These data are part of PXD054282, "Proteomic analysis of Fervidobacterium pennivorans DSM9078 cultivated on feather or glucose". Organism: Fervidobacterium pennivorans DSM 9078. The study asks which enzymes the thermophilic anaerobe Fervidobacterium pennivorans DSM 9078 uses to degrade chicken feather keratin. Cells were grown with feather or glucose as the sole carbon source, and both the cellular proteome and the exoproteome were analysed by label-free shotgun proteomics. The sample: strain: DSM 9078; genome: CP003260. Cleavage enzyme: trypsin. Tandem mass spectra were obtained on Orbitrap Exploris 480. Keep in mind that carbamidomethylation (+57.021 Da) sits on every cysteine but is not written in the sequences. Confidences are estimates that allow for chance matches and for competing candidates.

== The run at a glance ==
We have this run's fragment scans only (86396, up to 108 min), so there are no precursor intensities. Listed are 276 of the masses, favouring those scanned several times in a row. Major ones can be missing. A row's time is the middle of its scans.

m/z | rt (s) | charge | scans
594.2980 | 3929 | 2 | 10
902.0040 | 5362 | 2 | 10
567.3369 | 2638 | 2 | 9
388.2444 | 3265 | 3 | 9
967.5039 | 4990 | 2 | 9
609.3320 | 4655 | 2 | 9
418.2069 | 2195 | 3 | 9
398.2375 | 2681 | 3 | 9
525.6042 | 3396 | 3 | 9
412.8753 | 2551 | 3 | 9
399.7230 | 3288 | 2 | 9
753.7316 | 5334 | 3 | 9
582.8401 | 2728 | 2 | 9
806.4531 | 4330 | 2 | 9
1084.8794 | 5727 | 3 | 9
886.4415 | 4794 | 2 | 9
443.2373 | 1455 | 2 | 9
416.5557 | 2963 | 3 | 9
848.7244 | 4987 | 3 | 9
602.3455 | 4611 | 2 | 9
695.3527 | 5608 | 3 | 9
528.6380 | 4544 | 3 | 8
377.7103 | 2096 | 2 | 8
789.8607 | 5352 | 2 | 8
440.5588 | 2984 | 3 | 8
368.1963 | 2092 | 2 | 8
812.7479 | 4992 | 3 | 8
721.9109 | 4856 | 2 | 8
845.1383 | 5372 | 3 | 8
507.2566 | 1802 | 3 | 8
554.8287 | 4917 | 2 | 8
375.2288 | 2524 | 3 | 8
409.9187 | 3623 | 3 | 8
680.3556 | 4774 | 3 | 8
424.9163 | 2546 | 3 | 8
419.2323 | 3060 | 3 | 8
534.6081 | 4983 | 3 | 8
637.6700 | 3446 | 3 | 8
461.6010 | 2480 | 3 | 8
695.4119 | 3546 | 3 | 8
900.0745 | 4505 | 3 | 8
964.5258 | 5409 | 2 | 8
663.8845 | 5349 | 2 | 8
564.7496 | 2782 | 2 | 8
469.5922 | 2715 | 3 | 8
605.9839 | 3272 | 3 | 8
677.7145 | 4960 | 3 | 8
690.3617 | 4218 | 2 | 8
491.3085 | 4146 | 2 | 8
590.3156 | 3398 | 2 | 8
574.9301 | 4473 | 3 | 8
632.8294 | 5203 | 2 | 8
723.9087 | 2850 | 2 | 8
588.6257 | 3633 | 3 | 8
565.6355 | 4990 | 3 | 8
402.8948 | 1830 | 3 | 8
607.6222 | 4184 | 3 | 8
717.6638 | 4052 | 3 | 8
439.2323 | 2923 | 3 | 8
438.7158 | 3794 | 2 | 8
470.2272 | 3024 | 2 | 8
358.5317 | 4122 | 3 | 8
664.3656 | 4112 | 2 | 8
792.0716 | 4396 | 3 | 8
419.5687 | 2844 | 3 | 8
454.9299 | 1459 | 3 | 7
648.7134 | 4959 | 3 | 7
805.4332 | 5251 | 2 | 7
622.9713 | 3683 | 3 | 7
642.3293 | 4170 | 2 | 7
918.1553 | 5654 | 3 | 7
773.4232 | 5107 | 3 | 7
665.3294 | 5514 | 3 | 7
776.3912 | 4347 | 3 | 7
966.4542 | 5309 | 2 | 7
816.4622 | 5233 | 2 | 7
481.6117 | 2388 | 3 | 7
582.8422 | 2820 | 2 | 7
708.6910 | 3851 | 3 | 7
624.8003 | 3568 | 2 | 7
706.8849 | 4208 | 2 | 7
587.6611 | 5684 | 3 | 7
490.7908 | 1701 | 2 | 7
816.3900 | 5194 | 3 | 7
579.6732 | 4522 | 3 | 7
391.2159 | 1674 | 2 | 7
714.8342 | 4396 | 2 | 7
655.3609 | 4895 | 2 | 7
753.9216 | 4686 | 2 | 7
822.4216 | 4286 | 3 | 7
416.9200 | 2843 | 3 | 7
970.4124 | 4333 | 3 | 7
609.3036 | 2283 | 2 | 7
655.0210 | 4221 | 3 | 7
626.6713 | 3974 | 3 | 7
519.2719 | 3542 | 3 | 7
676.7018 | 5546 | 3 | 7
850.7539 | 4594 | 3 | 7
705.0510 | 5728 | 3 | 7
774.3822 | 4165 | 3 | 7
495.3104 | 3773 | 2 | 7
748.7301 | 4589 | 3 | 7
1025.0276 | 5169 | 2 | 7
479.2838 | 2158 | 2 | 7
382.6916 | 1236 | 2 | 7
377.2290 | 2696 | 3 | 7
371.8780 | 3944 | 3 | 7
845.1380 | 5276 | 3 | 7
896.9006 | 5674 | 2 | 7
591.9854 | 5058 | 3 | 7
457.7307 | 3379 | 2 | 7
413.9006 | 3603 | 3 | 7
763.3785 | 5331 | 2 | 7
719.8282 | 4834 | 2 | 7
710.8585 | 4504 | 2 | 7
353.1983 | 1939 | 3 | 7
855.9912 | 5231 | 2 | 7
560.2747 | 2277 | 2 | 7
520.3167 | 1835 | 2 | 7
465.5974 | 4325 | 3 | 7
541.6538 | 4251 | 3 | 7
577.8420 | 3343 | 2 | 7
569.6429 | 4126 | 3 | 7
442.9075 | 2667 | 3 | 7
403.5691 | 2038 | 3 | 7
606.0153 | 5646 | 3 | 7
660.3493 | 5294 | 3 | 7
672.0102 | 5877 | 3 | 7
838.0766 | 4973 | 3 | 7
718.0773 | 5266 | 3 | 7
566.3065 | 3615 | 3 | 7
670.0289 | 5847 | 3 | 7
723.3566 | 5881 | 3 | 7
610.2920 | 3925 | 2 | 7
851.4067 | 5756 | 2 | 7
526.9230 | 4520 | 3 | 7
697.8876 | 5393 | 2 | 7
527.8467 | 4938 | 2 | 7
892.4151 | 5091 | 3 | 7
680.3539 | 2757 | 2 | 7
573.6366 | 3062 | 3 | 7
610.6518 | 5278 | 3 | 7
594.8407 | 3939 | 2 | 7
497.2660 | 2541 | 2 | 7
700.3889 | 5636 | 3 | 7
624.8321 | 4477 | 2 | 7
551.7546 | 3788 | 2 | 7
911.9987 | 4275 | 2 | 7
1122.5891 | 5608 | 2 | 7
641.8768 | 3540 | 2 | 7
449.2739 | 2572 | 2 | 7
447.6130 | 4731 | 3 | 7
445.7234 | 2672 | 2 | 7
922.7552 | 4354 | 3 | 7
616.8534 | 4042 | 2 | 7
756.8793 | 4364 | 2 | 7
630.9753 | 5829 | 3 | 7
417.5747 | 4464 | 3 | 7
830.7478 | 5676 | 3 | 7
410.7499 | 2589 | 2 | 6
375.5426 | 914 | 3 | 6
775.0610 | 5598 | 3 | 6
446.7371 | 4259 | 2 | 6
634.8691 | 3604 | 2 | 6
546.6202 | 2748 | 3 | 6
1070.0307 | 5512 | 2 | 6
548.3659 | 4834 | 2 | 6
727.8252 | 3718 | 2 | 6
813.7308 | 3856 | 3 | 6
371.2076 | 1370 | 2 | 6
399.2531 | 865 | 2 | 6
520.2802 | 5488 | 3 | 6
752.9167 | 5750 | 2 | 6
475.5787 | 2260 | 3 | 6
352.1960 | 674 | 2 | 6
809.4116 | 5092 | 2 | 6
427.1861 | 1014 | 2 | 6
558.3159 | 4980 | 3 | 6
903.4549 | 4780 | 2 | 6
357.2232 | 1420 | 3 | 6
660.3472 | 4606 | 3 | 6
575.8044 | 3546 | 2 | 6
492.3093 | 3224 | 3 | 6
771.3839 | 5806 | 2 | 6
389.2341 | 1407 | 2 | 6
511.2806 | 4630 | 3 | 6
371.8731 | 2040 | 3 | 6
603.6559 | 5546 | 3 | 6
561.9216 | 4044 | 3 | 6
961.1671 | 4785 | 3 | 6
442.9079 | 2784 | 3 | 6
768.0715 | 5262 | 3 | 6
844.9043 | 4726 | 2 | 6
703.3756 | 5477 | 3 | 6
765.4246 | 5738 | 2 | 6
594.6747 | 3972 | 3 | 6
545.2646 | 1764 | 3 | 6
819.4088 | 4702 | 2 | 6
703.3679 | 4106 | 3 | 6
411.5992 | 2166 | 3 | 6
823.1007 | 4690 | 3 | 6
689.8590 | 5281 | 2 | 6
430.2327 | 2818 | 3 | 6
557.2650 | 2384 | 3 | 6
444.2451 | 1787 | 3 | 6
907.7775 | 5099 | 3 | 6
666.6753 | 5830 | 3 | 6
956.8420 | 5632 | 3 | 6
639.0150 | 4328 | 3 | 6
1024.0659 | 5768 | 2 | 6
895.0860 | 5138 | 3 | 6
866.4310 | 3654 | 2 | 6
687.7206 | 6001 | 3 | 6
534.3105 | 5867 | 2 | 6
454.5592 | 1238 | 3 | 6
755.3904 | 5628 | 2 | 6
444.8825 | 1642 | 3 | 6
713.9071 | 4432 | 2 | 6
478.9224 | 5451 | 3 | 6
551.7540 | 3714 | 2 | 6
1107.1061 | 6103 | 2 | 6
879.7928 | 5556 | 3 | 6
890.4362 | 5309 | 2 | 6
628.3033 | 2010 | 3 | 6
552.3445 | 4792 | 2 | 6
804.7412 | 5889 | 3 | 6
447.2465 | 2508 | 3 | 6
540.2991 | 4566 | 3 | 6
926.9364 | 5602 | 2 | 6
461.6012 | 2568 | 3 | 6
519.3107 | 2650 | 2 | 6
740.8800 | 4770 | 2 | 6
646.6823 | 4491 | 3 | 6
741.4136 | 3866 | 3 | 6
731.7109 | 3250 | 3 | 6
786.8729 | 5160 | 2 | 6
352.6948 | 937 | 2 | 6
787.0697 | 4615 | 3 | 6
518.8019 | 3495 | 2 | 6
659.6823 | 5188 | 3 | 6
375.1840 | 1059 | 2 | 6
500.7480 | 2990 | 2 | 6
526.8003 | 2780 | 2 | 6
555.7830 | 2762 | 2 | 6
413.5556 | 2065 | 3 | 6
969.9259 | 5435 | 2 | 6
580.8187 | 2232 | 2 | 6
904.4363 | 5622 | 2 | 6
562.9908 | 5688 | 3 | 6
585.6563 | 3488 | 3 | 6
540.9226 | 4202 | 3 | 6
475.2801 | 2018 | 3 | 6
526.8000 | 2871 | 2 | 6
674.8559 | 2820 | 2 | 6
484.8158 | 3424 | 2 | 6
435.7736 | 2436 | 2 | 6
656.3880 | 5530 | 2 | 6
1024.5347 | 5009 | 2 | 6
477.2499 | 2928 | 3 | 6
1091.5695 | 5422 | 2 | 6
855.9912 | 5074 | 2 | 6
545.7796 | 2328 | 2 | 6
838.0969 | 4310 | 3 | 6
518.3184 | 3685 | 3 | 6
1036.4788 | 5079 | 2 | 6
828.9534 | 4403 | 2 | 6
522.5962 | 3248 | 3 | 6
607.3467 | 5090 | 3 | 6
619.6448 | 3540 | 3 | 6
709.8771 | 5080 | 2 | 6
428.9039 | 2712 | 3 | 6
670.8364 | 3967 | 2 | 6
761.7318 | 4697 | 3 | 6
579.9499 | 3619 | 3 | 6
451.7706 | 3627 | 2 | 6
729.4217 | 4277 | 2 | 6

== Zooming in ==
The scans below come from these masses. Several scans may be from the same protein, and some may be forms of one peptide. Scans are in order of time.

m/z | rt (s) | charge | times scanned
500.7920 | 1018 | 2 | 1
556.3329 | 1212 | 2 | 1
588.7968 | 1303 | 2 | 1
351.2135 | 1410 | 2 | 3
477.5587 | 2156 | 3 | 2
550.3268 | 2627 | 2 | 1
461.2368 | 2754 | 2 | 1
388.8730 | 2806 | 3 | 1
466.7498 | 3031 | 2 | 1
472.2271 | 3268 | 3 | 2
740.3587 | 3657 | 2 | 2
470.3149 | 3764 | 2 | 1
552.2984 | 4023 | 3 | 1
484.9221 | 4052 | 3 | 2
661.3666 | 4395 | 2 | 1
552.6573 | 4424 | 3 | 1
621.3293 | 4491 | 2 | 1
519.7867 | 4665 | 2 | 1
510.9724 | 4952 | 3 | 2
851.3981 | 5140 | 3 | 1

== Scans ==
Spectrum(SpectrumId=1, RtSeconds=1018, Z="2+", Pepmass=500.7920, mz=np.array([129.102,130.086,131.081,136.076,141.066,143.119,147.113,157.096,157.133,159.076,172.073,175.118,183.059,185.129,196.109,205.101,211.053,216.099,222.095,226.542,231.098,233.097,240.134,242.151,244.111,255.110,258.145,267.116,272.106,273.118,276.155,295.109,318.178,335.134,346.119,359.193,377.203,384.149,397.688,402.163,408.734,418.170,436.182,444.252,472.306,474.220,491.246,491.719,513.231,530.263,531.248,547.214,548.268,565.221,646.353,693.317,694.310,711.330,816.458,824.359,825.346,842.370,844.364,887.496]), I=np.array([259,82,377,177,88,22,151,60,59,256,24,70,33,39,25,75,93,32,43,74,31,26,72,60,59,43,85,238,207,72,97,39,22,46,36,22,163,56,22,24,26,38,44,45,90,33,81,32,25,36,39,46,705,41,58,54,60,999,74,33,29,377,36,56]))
ID: IAGLAEKNGK [very likely, 90%]
Assignments:
y1 147.11
y3 318.18
y6 646.35
y8 816.46
y8++ 408.73
y9 887.50
y9++ 444.25
b2 185.13
b3 242.15
y1-H2O 129.10
y1-NH3 130.09
a2 157.13

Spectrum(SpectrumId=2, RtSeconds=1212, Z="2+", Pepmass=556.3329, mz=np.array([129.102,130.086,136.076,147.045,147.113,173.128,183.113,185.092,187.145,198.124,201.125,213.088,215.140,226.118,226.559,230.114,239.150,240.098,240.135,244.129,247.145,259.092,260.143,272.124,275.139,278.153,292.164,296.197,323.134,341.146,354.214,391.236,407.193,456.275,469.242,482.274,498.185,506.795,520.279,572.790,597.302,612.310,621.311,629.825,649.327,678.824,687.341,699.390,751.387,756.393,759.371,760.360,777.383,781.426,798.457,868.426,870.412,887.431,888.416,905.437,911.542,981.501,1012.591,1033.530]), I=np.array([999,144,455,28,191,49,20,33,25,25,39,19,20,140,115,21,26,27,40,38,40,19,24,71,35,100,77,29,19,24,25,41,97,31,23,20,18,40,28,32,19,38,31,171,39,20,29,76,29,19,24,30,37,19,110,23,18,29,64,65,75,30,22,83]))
ID: VTIVGRPNAGK [very likely, 90%]
Assignments:
y1 147.11
y7 699.39
y8 798.46
y9 911.54
y9++ 456.28
y10 1012.59
y10++ 506.80
b2 201.13
y1-H2O 129.10
y1-NH3 130.09
y5-NH3 469.24
y8-NH3 781.43
b2-H2O 183.11
b3-H2O 296.20
a2 173.13
Probable co-eluting peptide: YKDPQKQQEELMK [z=3] - y2 278.15, b2 292.16, y3 391.24, b3 407.19, y4 520.28, y6 777.38, y7 905.44, y8 1033.53

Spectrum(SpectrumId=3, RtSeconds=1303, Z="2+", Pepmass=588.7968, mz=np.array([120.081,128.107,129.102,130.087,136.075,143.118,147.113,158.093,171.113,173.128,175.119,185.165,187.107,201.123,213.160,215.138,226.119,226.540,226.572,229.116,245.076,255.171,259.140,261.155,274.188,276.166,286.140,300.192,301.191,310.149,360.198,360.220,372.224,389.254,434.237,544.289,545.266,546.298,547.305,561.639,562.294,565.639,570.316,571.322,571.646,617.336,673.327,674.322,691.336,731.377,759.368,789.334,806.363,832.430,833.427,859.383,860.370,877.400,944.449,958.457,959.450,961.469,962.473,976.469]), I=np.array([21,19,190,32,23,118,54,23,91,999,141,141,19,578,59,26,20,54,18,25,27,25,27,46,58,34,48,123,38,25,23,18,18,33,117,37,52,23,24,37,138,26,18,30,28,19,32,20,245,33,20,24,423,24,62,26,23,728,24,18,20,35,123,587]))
ID: SIVADEQGTTR [near certain, 99%]
Assignments:
y1 175.12
y2 276.17
y4 434.24
y5 562.29
y6 691.34
y7 806.36
y8 877.40
y9 976.47
b2 201.12
b3 300.19
y1-NH3 158.09
y2-NH3 259.14
y5-H2O 544.29
y5-NH3 545.27
y6-H2O 673.33
y7-NH3 789.33
y8-H2O 859.38
y8-NH3 860.37
y9-H2O 958.46
y9-NH3 959.45
a2 173.13
internal-VA-CO 143.12
internal-VA 171.11
internal-IV-CO 185.17
internal-IV 213.16
internal-DE 245.08
internal-VAD 286.14

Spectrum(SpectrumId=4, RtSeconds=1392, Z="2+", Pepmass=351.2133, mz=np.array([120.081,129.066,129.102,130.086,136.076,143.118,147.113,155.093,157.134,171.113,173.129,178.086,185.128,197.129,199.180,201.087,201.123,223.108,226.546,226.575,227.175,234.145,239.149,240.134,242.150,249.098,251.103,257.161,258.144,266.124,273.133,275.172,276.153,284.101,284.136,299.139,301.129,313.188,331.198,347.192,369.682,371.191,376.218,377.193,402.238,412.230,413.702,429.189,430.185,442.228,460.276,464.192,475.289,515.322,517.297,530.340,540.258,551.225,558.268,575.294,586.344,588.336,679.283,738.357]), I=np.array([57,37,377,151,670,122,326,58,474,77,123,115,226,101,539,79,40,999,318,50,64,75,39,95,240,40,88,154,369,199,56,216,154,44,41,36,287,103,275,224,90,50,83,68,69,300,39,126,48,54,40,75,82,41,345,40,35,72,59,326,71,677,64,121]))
Compared with scan 1, the neutral mass is about 299.16 Da lighter. The peaks in common include that scan's b2, b3 and y1. Shifted by that mass: that scan's y6 to 347.19 (y3 here), y8 to 517.30 (y5 here), y9 to 588.34 (y6 here).
ID: IAGLAEK [near certain, 99%]
Assignments:
y1 147.11
y2 276.15
y3 347.19
y4 460.28
y5 517.30
y6 588.34
b2 185.13
b3 242.15
y1-H2O 129.10
y1-NH3 130.09
y2-H2O 258.14
a2 157.13
internal-AGLA 313.19
internal-GLAE 371.19

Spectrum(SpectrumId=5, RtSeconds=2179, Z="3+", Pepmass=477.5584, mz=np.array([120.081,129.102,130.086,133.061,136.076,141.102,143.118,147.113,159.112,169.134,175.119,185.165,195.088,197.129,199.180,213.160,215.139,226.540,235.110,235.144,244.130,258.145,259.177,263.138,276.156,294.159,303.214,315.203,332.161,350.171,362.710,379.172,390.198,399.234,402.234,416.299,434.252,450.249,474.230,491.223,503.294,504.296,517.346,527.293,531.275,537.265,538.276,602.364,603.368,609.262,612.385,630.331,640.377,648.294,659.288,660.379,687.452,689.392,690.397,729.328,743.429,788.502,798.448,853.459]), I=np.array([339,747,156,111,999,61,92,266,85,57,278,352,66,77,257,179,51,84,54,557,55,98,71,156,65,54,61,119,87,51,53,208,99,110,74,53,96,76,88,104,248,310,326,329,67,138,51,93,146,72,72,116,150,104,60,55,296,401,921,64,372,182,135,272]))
ID: IKDFM[+15.9949]DQFNEK [very likely, 90%]
Assignments:
y1 147.11
y2 276.16
y3 390.20
y4 537.27
y10++ 659.29
y1-H2O 129.10
y1-NH3 130.09
y2-H2O 258.15
y5-NH3 648.29
b4-NH3++ 244.13
imm. F 120.08
Probable co-eluting peptide: RIEQLTGITIKR [z=3] - y1 175.12, y2 303.21, b3 399.23, y3 416.30, y4 517.35, b4 527.29, b5 640.38, y6 687.45, y7 788.50, b7 798.45

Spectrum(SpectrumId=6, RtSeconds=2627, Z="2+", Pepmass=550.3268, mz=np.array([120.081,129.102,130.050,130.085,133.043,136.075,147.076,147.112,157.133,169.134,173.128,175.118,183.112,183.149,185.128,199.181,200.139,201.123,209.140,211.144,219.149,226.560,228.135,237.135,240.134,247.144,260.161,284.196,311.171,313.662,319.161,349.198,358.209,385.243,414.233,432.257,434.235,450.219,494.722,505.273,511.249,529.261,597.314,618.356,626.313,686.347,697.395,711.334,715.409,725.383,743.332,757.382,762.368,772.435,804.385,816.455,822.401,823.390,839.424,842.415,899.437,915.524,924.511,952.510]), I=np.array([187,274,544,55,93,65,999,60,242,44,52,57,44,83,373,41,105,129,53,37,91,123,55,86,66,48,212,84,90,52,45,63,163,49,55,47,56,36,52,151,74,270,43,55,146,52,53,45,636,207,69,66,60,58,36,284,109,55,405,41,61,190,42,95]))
ID: ALVTPIAGTTR [near certain, 99%]
Assignments:
y1 175.12
y4 434.24
y5 505.27
y6 618.36
y7 715.41
y7++ 358.21
y8 816.46
y9 915.52
b2 185.13
b3 284.20
b4 385.24
y7-H2O 697.40
a2 157.13

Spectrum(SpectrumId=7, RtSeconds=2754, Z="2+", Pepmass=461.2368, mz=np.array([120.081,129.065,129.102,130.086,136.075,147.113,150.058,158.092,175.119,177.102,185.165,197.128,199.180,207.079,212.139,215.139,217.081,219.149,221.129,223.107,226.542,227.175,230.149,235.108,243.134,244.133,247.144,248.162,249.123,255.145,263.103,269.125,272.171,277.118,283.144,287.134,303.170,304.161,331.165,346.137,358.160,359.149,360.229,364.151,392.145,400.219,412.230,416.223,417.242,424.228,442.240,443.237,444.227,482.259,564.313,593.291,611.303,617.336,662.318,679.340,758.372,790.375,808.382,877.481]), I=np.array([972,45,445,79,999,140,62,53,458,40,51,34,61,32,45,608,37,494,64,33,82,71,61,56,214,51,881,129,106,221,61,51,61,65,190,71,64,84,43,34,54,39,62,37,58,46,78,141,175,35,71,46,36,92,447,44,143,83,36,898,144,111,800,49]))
ID: IEDFIER [near certain, 99%]
Assignments:
y1 175.12
y2 304.16
y3 417.24
y4 564.31
y5 679.34
y6 808.38
b2 243.13
b3 358.16
y1-NH3 158.09
y2-NH3 287.13
y3-NH3 400.22
y5-NH3 662.32
y5-H2O++ 331.17
y6-H2O 790.38
a2 215.14
internal-DF-CO 235.11
internal-DF 263.10
internal-EDF 392.15
imm. F 120.08

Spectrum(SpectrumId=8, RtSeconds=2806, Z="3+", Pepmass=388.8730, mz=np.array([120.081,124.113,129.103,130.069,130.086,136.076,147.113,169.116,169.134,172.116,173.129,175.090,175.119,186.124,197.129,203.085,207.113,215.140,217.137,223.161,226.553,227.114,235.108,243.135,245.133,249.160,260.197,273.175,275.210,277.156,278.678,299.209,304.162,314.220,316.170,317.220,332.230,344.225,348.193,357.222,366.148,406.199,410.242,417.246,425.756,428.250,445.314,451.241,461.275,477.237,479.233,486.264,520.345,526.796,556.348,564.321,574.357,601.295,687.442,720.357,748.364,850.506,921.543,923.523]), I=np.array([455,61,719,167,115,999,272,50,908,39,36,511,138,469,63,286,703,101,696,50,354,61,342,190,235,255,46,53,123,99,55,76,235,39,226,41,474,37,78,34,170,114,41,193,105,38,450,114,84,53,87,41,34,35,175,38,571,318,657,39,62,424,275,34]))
Relative to scan 7, the neutral mass is about 243.14 Da heavier. The peaks in common include that scan's y1, y2, y3 and y4. Moved by the same mass: scan 7's b2 to 486.26 (b4 here), b3 to 601.30 (b5 here).
ID: SRIEDFIER [likely, 75%]
Assignments:
y1 175.12
y2 304.16
y3 417.25
y4 564.32
b3 357.22
b4 486.26
b5 601.30
b6 748.36
b2-NH3 227.11
imm. F 120.08
Probable co-eluting peptide: IMAYIEIGKK [z=3] - y1 147.11, b2 245.13, y2 275.21, b3 316.17, y3 332.23, y4 445.31, b4 479.23, y5 574.36, y6 687.44, y7 850.51, y8 921.54

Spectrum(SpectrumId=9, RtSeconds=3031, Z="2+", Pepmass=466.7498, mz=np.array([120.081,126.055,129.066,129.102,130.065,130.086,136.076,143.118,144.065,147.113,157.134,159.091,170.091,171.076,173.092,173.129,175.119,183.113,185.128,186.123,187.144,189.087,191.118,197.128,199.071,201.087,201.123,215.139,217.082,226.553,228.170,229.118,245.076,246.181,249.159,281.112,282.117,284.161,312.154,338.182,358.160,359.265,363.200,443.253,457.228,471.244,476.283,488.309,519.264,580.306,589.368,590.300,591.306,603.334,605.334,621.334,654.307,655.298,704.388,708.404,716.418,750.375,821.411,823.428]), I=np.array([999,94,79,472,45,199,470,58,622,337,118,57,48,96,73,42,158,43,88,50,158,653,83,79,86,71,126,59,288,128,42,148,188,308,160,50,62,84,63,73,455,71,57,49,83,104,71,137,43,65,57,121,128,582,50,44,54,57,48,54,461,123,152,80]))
ID: DTIDEIVK [near certain, 99%]
Assignments:
y1 147.11
y2 246.18
y3 359.27
y4 488.31
y5 603.33
y6 716.42
b2 217.08
y1-H2O 129.10
y1-NH3 130.09
y2-H2O 228.17
b2-H2O 199.07
b3-H2O 312.15
a2 189.09
internal-IDE 358.16
internal-DEIV 457.23
internal-IDEI 471.24

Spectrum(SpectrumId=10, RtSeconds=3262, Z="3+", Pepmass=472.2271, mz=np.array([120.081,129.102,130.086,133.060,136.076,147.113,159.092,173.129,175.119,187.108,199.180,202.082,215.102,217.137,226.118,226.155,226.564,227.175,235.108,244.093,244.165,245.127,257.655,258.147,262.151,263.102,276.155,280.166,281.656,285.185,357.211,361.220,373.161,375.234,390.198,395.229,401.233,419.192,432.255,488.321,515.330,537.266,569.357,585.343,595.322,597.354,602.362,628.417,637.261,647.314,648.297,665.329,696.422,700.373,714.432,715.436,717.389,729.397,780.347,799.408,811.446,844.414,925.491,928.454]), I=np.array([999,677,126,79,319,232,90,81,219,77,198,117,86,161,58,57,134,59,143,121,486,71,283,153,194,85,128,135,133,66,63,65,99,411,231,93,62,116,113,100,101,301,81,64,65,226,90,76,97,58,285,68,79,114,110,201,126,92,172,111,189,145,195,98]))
Relative to scan 5, the neutral mass is about 15.99 Da lighter. Recurring here: that scan's y1, y2, y3 and y4.
ID: IKDFMDQFNEK [near certain, 99%]
Assignments:
y1 147.11
y2 276.16
y3 390.20
y4 537.27
y5 665.33
y6 780.35
b3 357.21
y1-H2O 129.10
y1-NH3 130.09
y2-H2O 258.15
y5-H2O 647.31
y5-NH3 648.30
imm. F 120.08
Probable co-eluting peptide: MIRPVVDNIISR [z=3] - y1 175.12, y2 262.15, y3 375.23, b3 401.23, y4 488.32, b5 597.35, y5 602.36, b6 696.42, y6 717.39, b7 811.45, b8 925.49

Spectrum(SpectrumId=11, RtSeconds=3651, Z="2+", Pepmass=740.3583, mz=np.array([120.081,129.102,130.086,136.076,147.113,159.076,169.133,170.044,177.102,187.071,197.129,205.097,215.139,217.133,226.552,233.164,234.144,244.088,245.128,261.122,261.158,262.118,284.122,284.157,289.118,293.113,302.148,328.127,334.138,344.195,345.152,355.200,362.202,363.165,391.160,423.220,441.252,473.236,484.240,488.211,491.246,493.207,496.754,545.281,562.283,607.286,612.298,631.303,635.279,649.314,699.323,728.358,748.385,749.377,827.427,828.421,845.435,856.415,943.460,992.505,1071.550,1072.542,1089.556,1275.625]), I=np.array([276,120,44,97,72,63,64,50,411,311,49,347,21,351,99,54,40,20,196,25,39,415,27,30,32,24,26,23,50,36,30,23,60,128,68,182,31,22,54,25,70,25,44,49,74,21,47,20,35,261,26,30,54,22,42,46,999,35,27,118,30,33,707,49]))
ID: GFGEPFPVSAEQSK [near certain, 99%]
Assignments:
y1 147.11
y2 234.14
y3 362.20
y4 491.25
y5 562.28
y6 649.31
y7 748.39
y8 845.44
y8++ 423.22
y9 992.51
y9++ 496.75
y10 1089.56
y10++ 545.28
y12 1275.63
b2 205.10
b3 262.12
b4 391.16
b5 488.21
b6 635.28
y1-H2O 129.10
y1-NH3 130.09
y3-H2O 344.20
y4-H2O 473.24
y6-H2O 631.30
y8-H2O 827.43
y10-H2O 1071.55
a2 177.10
a4 363.17
a6 607.29
internal-SA 159.08
internal-PV-CO 169.13
internal-GE 187.07
internal-PV 197.13
internal-PF-CO 217.13
internal-PF 245.13
internal-GEP 284.12
internal-FGE 334.14
internal-PVSA 355.20
internal-PFPV 441.25
internal-PVSAE 484.24
internal-PVSAEQ 612.30
imm. F 120.08

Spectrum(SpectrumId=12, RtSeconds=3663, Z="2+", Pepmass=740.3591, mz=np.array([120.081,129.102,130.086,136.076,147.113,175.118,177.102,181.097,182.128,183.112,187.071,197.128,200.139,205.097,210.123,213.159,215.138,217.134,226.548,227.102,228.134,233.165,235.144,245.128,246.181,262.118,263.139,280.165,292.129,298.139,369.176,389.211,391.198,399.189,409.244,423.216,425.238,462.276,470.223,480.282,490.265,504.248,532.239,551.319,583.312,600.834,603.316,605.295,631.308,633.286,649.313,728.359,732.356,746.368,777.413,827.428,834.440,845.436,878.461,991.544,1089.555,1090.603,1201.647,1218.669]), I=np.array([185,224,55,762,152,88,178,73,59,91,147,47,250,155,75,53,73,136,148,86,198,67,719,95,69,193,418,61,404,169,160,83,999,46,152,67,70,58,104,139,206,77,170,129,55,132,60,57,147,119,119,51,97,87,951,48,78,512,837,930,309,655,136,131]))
The same precursor as scan 11 and at about the same time. The peaks in common include that scan's b2, b3, y1, y6, y8, y8++ and y10.
ID: GFGEPFPVSAEQSK [very likely, 85%]
Assignments:
y1 147.11
y6 649.31
y8 845.44
y8++ 423.22
y10 1089.56
b2 205.10
b3 262.12
y1-H2O 129.10
y1-NH3 130.09
y6-H2O 631.31
y8-H2O 827.43
a2 177.10
imm. F 120.08

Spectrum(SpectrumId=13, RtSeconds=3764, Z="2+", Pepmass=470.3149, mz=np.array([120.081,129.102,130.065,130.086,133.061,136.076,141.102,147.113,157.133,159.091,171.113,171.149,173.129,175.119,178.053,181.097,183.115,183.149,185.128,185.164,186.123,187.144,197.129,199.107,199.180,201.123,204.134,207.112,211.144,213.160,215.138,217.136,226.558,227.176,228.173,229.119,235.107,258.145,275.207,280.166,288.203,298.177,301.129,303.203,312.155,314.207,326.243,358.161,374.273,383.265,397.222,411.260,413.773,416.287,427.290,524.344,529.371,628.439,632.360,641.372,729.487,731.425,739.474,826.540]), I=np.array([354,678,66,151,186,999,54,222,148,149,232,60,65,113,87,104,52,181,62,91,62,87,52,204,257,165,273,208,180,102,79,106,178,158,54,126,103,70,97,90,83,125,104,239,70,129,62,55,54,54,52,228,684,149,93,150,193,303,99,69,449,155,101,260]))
ID: IPTVLIVGK [toss-up, 50%] / LPTVLIVGK [toss-up, 50%]
Assignments for the first candidate:
y1 147.11
y2 204.13
y3 303.20
y4 416.29
y5 529.37
y6 628.44
y7 729.49
y8 826.54
y8++ 413.77
b2 211.14
b4 411.26
b5 524.34
y1-H2O 129.10
y1-NH3 130.09
y2-H2O 186.12
a2 183.15
a4 383.27
internal-PTV-H2O 280.17
internal-PTV 298.18
internal-TVL 314.21
internal-VLI 326.24
internal-TVLI 427.29

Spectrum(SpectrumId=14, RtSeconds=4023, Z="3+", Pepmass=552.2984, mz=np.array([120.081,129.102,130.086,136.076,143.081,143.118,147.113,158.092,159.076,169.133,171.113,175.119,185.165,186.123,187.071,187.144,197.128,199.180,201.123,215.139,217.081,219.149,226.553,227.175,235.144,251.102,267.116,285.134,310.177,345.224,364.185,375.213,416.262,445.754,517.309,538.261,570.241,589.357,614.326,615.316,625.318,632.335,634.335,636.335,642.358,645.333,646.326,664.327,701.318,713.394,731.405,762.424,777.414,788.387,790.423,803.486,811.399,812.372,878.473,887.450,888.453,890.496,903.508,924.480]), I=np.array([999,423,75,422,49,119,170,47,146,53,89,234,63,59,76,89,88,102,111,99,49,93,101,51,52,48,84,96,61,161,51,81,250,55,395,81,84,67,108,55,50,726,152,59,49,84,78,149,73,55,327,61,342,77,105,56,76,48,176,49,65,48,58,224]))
ID: IGDKSYLFVDTAGLR [near certain, 99%]
Assignments:
y1 175.12
y3 345.22
y4 416.26
y5 517.31
y6 632.34
y7 731.41
y8 878.47
b2 171.11
b6 664.33
b7 777.41
b8 924.48
y1-NH3 158.09
y6-H2O 614.33
y7-H2O 713.39
b6-H2O 646.33
a2 143.12
a6 636.34
internal-DT 217.08
internal-SY 251.10
internal-SYL 364.19
imm. F 120.08
imm. Y 136.08

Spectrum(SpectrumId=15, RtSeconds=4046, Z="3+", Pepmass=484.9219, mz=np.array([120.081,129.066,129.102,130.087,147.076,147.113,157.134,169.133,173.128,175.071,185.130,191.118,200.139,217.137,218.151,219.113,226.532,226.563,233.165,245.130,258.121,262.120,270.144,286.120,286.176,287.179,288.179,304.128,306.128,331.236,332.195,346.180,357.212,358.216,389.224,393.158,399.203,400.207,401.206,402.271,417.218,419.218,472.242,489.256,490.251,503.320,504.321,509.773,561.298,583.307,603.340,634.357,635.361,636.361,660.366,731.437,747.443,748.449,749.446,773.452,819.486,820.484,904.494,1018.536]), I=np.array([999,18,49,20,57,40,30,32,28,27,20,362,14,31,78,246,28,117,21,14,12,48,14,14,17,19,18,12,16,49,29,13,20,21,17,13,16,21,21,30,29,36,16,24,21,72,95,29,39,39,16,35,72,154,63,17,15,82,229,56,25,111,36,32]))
ID: SSLFNMIVKEER [near certain, 99%]
Assignments:
y4 561.30
y5 660.37
y6 773.45
y7 904.49
y8 1018.54
y8++ 509.77
y9++ 583.31
b2 175.07
b3-H2O 270.14
b4-H2O 417.22
a2 147.08
internal-VKE 357.21
internal-FNM 393.16
imm. F 120.08

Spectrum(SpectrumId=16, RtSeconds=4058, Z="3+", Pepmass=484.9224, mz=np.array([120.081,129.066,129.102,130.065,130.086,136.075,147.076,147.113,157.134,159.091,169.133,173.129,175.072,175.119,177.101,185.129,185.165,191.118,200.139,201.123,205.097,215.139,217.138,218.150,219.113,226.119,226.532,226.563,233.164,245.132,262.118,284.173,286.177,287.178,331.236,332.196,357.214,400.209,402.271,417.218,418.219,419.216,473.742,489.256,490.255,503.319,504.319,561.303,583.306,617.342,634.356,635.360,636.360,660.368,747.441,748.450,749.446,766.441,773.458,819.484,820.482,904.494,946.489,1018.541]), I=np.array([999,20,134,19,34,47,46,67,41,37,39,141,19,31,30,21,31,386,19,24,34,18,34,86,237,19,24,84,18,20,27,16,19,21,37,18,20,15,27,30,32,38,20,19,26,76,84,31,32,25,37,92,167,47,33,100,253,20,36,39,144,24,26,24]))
The same precursor as scan 15 and at about the same time. The peaks in common include scan 15's b2, y4, y5, y6, y7, y8 and y9++.
ID: SSLFNMIVKEER [near certain, 99%]
Assignments:
y1 175.12
y4 561.30
y5 660.37
y6 773.46
y7 904.49
y8 1018.54
y9++ 583.31
b2 175.07
b4-H2O 417.22
a2 147.08
internal-VKE 357.21
imm. F 120.08

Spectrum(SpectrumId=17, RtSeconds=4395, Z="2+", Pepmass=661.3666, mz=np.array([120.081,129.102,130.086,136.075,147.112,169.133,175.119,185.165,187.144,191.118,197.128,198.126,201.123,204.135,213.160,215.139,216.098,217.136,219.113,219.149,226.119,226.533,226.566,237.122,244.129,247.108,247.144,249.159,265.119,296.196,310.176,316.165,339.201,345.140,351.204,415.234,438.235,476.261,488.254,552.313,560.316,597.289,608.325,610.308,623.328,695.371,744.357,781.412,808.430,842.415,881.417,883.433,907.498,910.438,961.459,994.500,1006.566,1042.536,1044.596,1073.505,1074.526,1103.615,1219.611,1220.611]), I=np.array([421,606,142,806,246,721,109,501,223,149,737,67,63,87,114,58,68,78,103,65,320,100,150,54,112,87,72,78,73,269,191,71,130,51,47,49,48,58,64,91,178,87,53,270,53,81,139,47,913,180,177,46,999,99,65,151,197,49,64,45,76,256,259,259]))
ID: FAPVVFTSAINR [near certain, 99%]
Assignments:
y1 175.12
y5 560.32
y7 808.43
y8 907.50
y9 1006.57
y10 1103.62
y10++ 552.31
b2 219.11
b3 316.17
b4 415.23
a2 191.12
internal-PVV 296.20
imm. F 120.08

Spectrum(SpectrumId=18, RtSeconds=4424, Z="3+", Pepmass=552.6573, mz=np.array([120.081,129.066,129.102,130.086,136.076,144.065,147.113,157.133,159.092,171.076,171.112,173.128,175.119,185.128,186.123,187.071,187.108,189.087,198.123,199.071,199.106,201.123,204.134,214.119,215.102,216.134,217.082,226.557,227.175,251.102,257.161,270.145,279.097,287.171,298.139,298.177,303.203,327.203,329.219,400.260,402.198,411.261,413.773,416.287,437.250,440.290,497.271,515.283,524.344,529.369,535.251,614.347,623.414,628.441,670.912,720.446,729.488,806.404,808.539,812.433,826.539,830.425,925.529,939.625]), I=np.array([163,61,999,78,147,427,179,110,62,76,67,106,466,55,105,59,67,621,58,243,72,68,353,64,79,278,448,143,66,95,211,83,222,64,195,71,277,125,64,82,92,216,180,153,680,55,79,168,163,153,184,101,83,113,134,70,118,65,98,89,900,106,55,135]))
ID: DTVDASKIPTVLIVGK [near certain, 99%]
Assignments:
y1 147.11
y2 204.13
y3 303.20
y4 416.29
y5 529.37
y6 628.44
y7 729.49
y8 826.54
y8++ 413.77
y9 939.63
y13++ 670.91
y14++ 720.45
b2 217.08
b8 830.43
y1-H2O 129.10
y1-NH3 130.09
y2-H2O 186.12
y2-NH3 187.11
b2-H2O 199.07
b3-H2O 298.14
a2 189.09
internal-PT-CO 171.11
internal-TV-CO 173.13
internal-DA 187.07
internal-SK-H2O 198.12
internal-PT 199.11
internal-TV 201.12
internal-VD 215.10
internal-SK 216.13
internal-LI 227.18
internal-ASK 287.17
internal-PTV 298.18
internal-SKI 329.22
internal-DASK 402.20
internal-IPTV 411.26
internal-PTVLI 524.34
internal-PTVLIV 623.41

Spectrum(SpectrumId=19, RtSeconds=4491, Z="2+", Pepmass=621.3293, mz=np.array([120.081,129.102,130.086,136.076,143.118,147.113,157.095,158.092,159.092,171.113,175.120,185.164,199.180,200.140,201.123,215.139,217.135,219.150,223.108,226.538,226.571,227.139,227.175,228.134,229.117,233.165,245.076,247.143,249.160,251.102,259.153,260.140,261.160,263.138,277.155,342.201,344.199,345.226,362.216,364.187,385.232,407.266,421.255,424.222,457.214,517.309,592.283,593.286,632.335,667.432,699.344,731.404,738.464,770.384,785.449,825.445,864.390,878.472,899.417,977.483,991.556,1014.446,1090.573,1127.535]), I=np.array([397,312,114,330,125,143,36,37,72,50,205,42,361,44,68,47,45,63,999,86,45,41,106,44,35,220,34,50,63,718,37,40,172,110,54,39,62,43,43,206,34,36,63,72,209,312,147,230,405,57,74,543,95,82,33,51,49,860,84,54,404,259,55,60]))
Against scan 14, the neutral mass is about 413.23 Da lighter. Recurring here: scan 14's y1, y3, y5, y6, y7 and y8. Moved by the same mass: scan 14's b6 to 251.10 (b2 here), b7 to 364.19 (b3 here).
ID: SYLFVDTAGLR [near certain, 99%]
Assignments:
y1 175.12
y3 345.23
y5 517.31
y6 632.34
y7 731.40
y8 878.47
y9 991.56
b2 251.10
b3 364.19
y1-NH3 158.09
a2 223.11
internal-GL-CO 143.12
internal-GL 171.11
internal-FV-CO 219.15
internal-LF-CO 233.17
internal-FV 247.14
internal-YL-CO 249.16
internal-LF 261.16
internal-YL 277.16
internal-YLF 424.22
imm. F 120.08
imm. Y 136.08
Probable co-eluting peptide: LLDEAYDFVR [z=2] - b2 227.18, b3 342.20, y3 421.26, y5 699.34, y6 770.38, y8 1014.45, y9 1127.54

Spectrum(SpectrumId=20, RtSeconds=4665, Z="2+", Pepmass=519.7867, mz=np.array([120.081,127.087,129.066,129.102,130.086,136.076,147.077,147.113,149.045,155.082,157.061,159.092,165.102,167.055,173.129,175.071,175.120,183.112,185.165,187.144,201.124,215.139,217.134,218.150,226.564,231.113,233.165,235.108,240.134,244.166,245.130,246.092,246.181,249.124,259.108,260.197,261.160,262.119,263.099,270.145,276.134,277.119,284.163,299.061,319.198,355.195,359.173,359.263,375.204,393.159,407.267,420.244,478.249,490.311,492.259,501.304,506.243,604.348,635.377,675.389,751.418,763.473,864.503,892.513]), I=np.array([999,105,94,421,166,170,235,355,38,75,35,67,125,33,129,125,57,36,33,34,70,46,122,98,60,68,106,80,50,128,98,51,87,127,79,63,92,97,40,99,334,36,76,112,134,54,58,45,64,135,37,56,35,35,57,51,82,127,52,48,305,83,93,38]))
Compared with scan 15, this peptide measures about 414.19 Da lighter. Shared peaks include scan 15's b2. Moved by the same mass: that scan's y4 to 147.11 (y1 here), y5 to 246.18 (y2 here), y6 to 359.26 (y3 here), y7 to 490.31 (y4 here), y8 to 604.35 (y5 here).
ID: SSLFNMIVK [near certain, 99%]
Assignments:
y1 147.11
y2 246.18
y3 359.26
y4 490.31
y5 604.35
y6 751.42
y7 864.50
b2 175.07
y1-H2O 129.10
y1-NH3 130.09
b2-H2O 157.06
b3-H2O 270.15
a2 147.08
internal-NMI 359.17
internal-LFN 375.20
internal-FNM 393.16
internal-LFNM 506.24
imm. F 120.08

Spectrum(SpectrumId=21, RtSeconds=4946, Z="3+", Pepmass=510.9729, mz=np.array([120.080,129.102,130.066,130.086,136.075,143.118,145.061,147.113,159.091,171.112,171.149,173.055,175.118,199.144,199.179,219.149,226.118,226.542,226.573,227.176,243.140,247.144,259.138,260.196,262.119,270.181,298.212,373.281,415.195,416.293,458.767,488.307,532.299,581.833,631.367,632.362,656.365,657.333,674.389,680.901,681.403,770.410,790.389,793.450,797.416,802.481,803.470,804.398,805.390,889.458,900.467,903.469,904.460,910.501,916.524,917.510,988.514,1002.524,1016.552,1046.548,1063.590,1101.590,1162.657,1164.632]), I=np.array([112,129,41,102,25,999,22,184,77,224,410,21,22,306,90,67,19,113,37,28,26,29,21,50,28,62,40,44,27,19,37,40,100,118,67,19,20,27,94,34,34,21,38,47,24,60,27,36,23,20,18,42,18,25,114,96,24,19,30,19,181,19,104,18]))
ID: GIVVVFNKWDLIK [near certain, 99%]
Assignments:
y1 147.11
y2 260.20
y3 373.28
y4 488.31
y5 674.39
y6 802.48
y7 916.52
y7++ 458.77
y8 1063.59
y8++ 532.30
y9 1162.66
y9++ 581.83
y10++ 631.37
y11++ 680.90
b2 171.11
b3 270.18
y1-H2O 129.10
y1-NH3 130.09
a2 143.12
internal-VV-CO 171.15
internal-VV 199.14
internal-LI-CO 199.18
internal-VF-CO 219.15
internal-LI 227.18
internal-VF 247.14
internal-FN 262.12
internal-VVV 298.21
internal-WDL 415.20
imm. F 120.08
imm. W 159.09
y11++ isotope 681.40

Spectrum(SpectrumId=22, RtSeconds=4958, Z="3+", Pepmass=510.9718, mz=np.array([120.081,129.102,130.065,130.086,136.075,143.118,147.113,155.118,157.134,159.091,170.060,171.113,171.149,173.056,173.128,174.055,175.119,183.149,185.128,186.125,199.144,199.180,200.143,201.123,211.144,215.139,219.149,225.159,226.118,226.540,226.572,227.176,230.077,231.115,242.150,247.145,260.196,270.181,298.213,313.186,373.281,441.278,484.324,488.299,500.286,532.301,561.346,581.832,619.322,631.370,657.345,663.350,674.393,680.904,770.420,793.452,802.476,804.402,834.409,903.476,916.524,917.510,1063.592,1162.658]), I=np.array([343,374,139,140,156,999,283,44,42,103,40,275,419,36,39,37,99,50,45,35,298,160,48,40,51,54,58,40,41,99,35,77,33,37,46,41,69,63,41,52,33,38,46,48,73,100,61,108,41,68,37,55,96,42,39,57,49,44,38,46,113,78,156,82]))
Same precursor as scan 21 and at about the same time. Recurring here: scan 21's y6, y7, y8, y8++, y9, y9++, y10++ and y11++.
ID: GIVVVFNKWDLIK [near certain, 99%]
Assignments:
y1 147.11
y2 260.20
y3 373.28
y5 674.39
y6 802.48
y7 916.52
y8 1063.59
y8++ 532.30
y9 1162.66
y9++ 581.83
y10++ 631.37
y11++ 680.90
b2 171.11
b3 270.18
y1-H2O 129.10
y1-NH3 130.09
a2 143.12
internal-VV-CO 171.15
internal-VV 199.14
internal-LI-CO 199.18
internal-VF-CO 219.15
internal-LI 227.18
internal-VF 247.15
internal-VVV 298.21
imm. F 120.08
imm. W 159.09

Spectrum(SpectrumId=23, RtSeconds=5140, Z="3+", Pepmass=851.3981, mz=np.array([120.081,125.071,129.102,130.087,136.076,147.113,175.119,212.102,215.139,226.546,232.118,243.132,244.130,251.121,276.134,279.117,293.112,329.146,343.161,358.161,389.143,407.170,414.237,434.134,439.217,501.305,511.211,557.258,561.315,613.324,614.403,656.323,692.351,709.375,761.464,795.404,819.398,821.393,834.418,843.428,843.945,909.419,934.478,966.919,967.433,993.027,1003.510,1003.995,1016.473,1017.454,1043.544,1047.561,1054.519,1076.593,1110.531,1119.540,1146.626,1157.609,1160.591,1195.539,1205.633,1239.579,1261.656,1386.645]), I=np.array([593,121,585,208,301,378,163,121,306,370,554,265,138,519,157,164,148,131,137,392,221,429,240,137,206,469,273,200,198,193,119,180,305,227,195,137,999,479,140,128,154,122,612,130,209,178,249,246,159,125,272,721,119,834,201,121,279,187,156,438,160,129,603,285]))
ID: MFQLVDTCGIFEGKEDEIYEK at M+1 [near certain, 99%]
Assignments:
y1 147.11
y3 439.22
y9 1110.53
y10 1239.58
y11 1386.65
y15++ 909.42
y16++ 966.92
y17++ 1016.47
b2 279.12
b3 407.17
y1-H2O 129.10
y1-NH3 130.09
a2 251.12
internal-DEI 358.16
internal-DTCG 434.13
imm. F 120.08
imm. Y 136.08

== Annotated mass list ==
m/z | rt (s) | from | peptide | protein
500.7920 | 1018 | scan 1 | IAGLAEKNGK | der
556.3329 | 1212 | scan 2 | VTIVGRPNAGK | der
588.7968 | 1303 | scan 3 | SIVADEQGTTR | der
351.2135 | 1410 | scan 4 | IAGLAEK | der
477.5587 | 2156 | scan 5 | IKDFM[+15.9949]DQFNEK | der
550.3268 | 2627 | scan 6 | ALVTPIAGTTR | der
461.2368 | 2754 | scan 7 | IEDFIER | der
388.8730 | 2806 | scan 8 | SRIEDFIER (uncertain) | der, if the peptide is right
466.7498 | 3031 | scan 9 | DTIDEIVK | der
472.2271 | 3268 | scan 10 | IKDFMDQFNEK | der
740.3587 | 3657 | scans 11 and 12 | GFGEPFPVSAEQSK | der
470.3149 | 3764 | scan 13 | IPTVLIVGK (I or L uncertain) | der
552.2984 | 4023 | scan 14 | IGDKSYLFVDTAGLR | der
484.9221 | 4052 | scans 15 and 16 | SSLFNMIVKEER | der
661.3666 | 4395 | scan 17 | FAPVVFTSAINR | der
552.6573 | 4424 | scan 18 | DTVDASKIPTVLIVGK | der
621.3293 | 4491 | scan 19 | SYLFVDTAGLR | der
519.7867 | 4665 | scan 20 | SSLFNMIVK | der
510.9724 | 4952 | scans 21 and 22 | GIVVVFNKWDLIK | der
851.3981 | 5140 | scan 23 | MFQLVDTCGIFEGKEDEIYEK at M+1 | der

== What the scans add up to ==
- Scans 1, 2, 3, 4, 5, 6, 7, 9, 10, 11, 12, 13, 14, 15, 16, 17, 18, 19, 20, 21, 22 and 23: 18 peptides of GTPase Der (der, H9UEJ0). These scans cover residues 27-42, 60-70, 83-103, 170-183, 215-271, 276-282, 315-337, 343-353 and 359-370 of its 467 residues. Scan 8 may belong here too.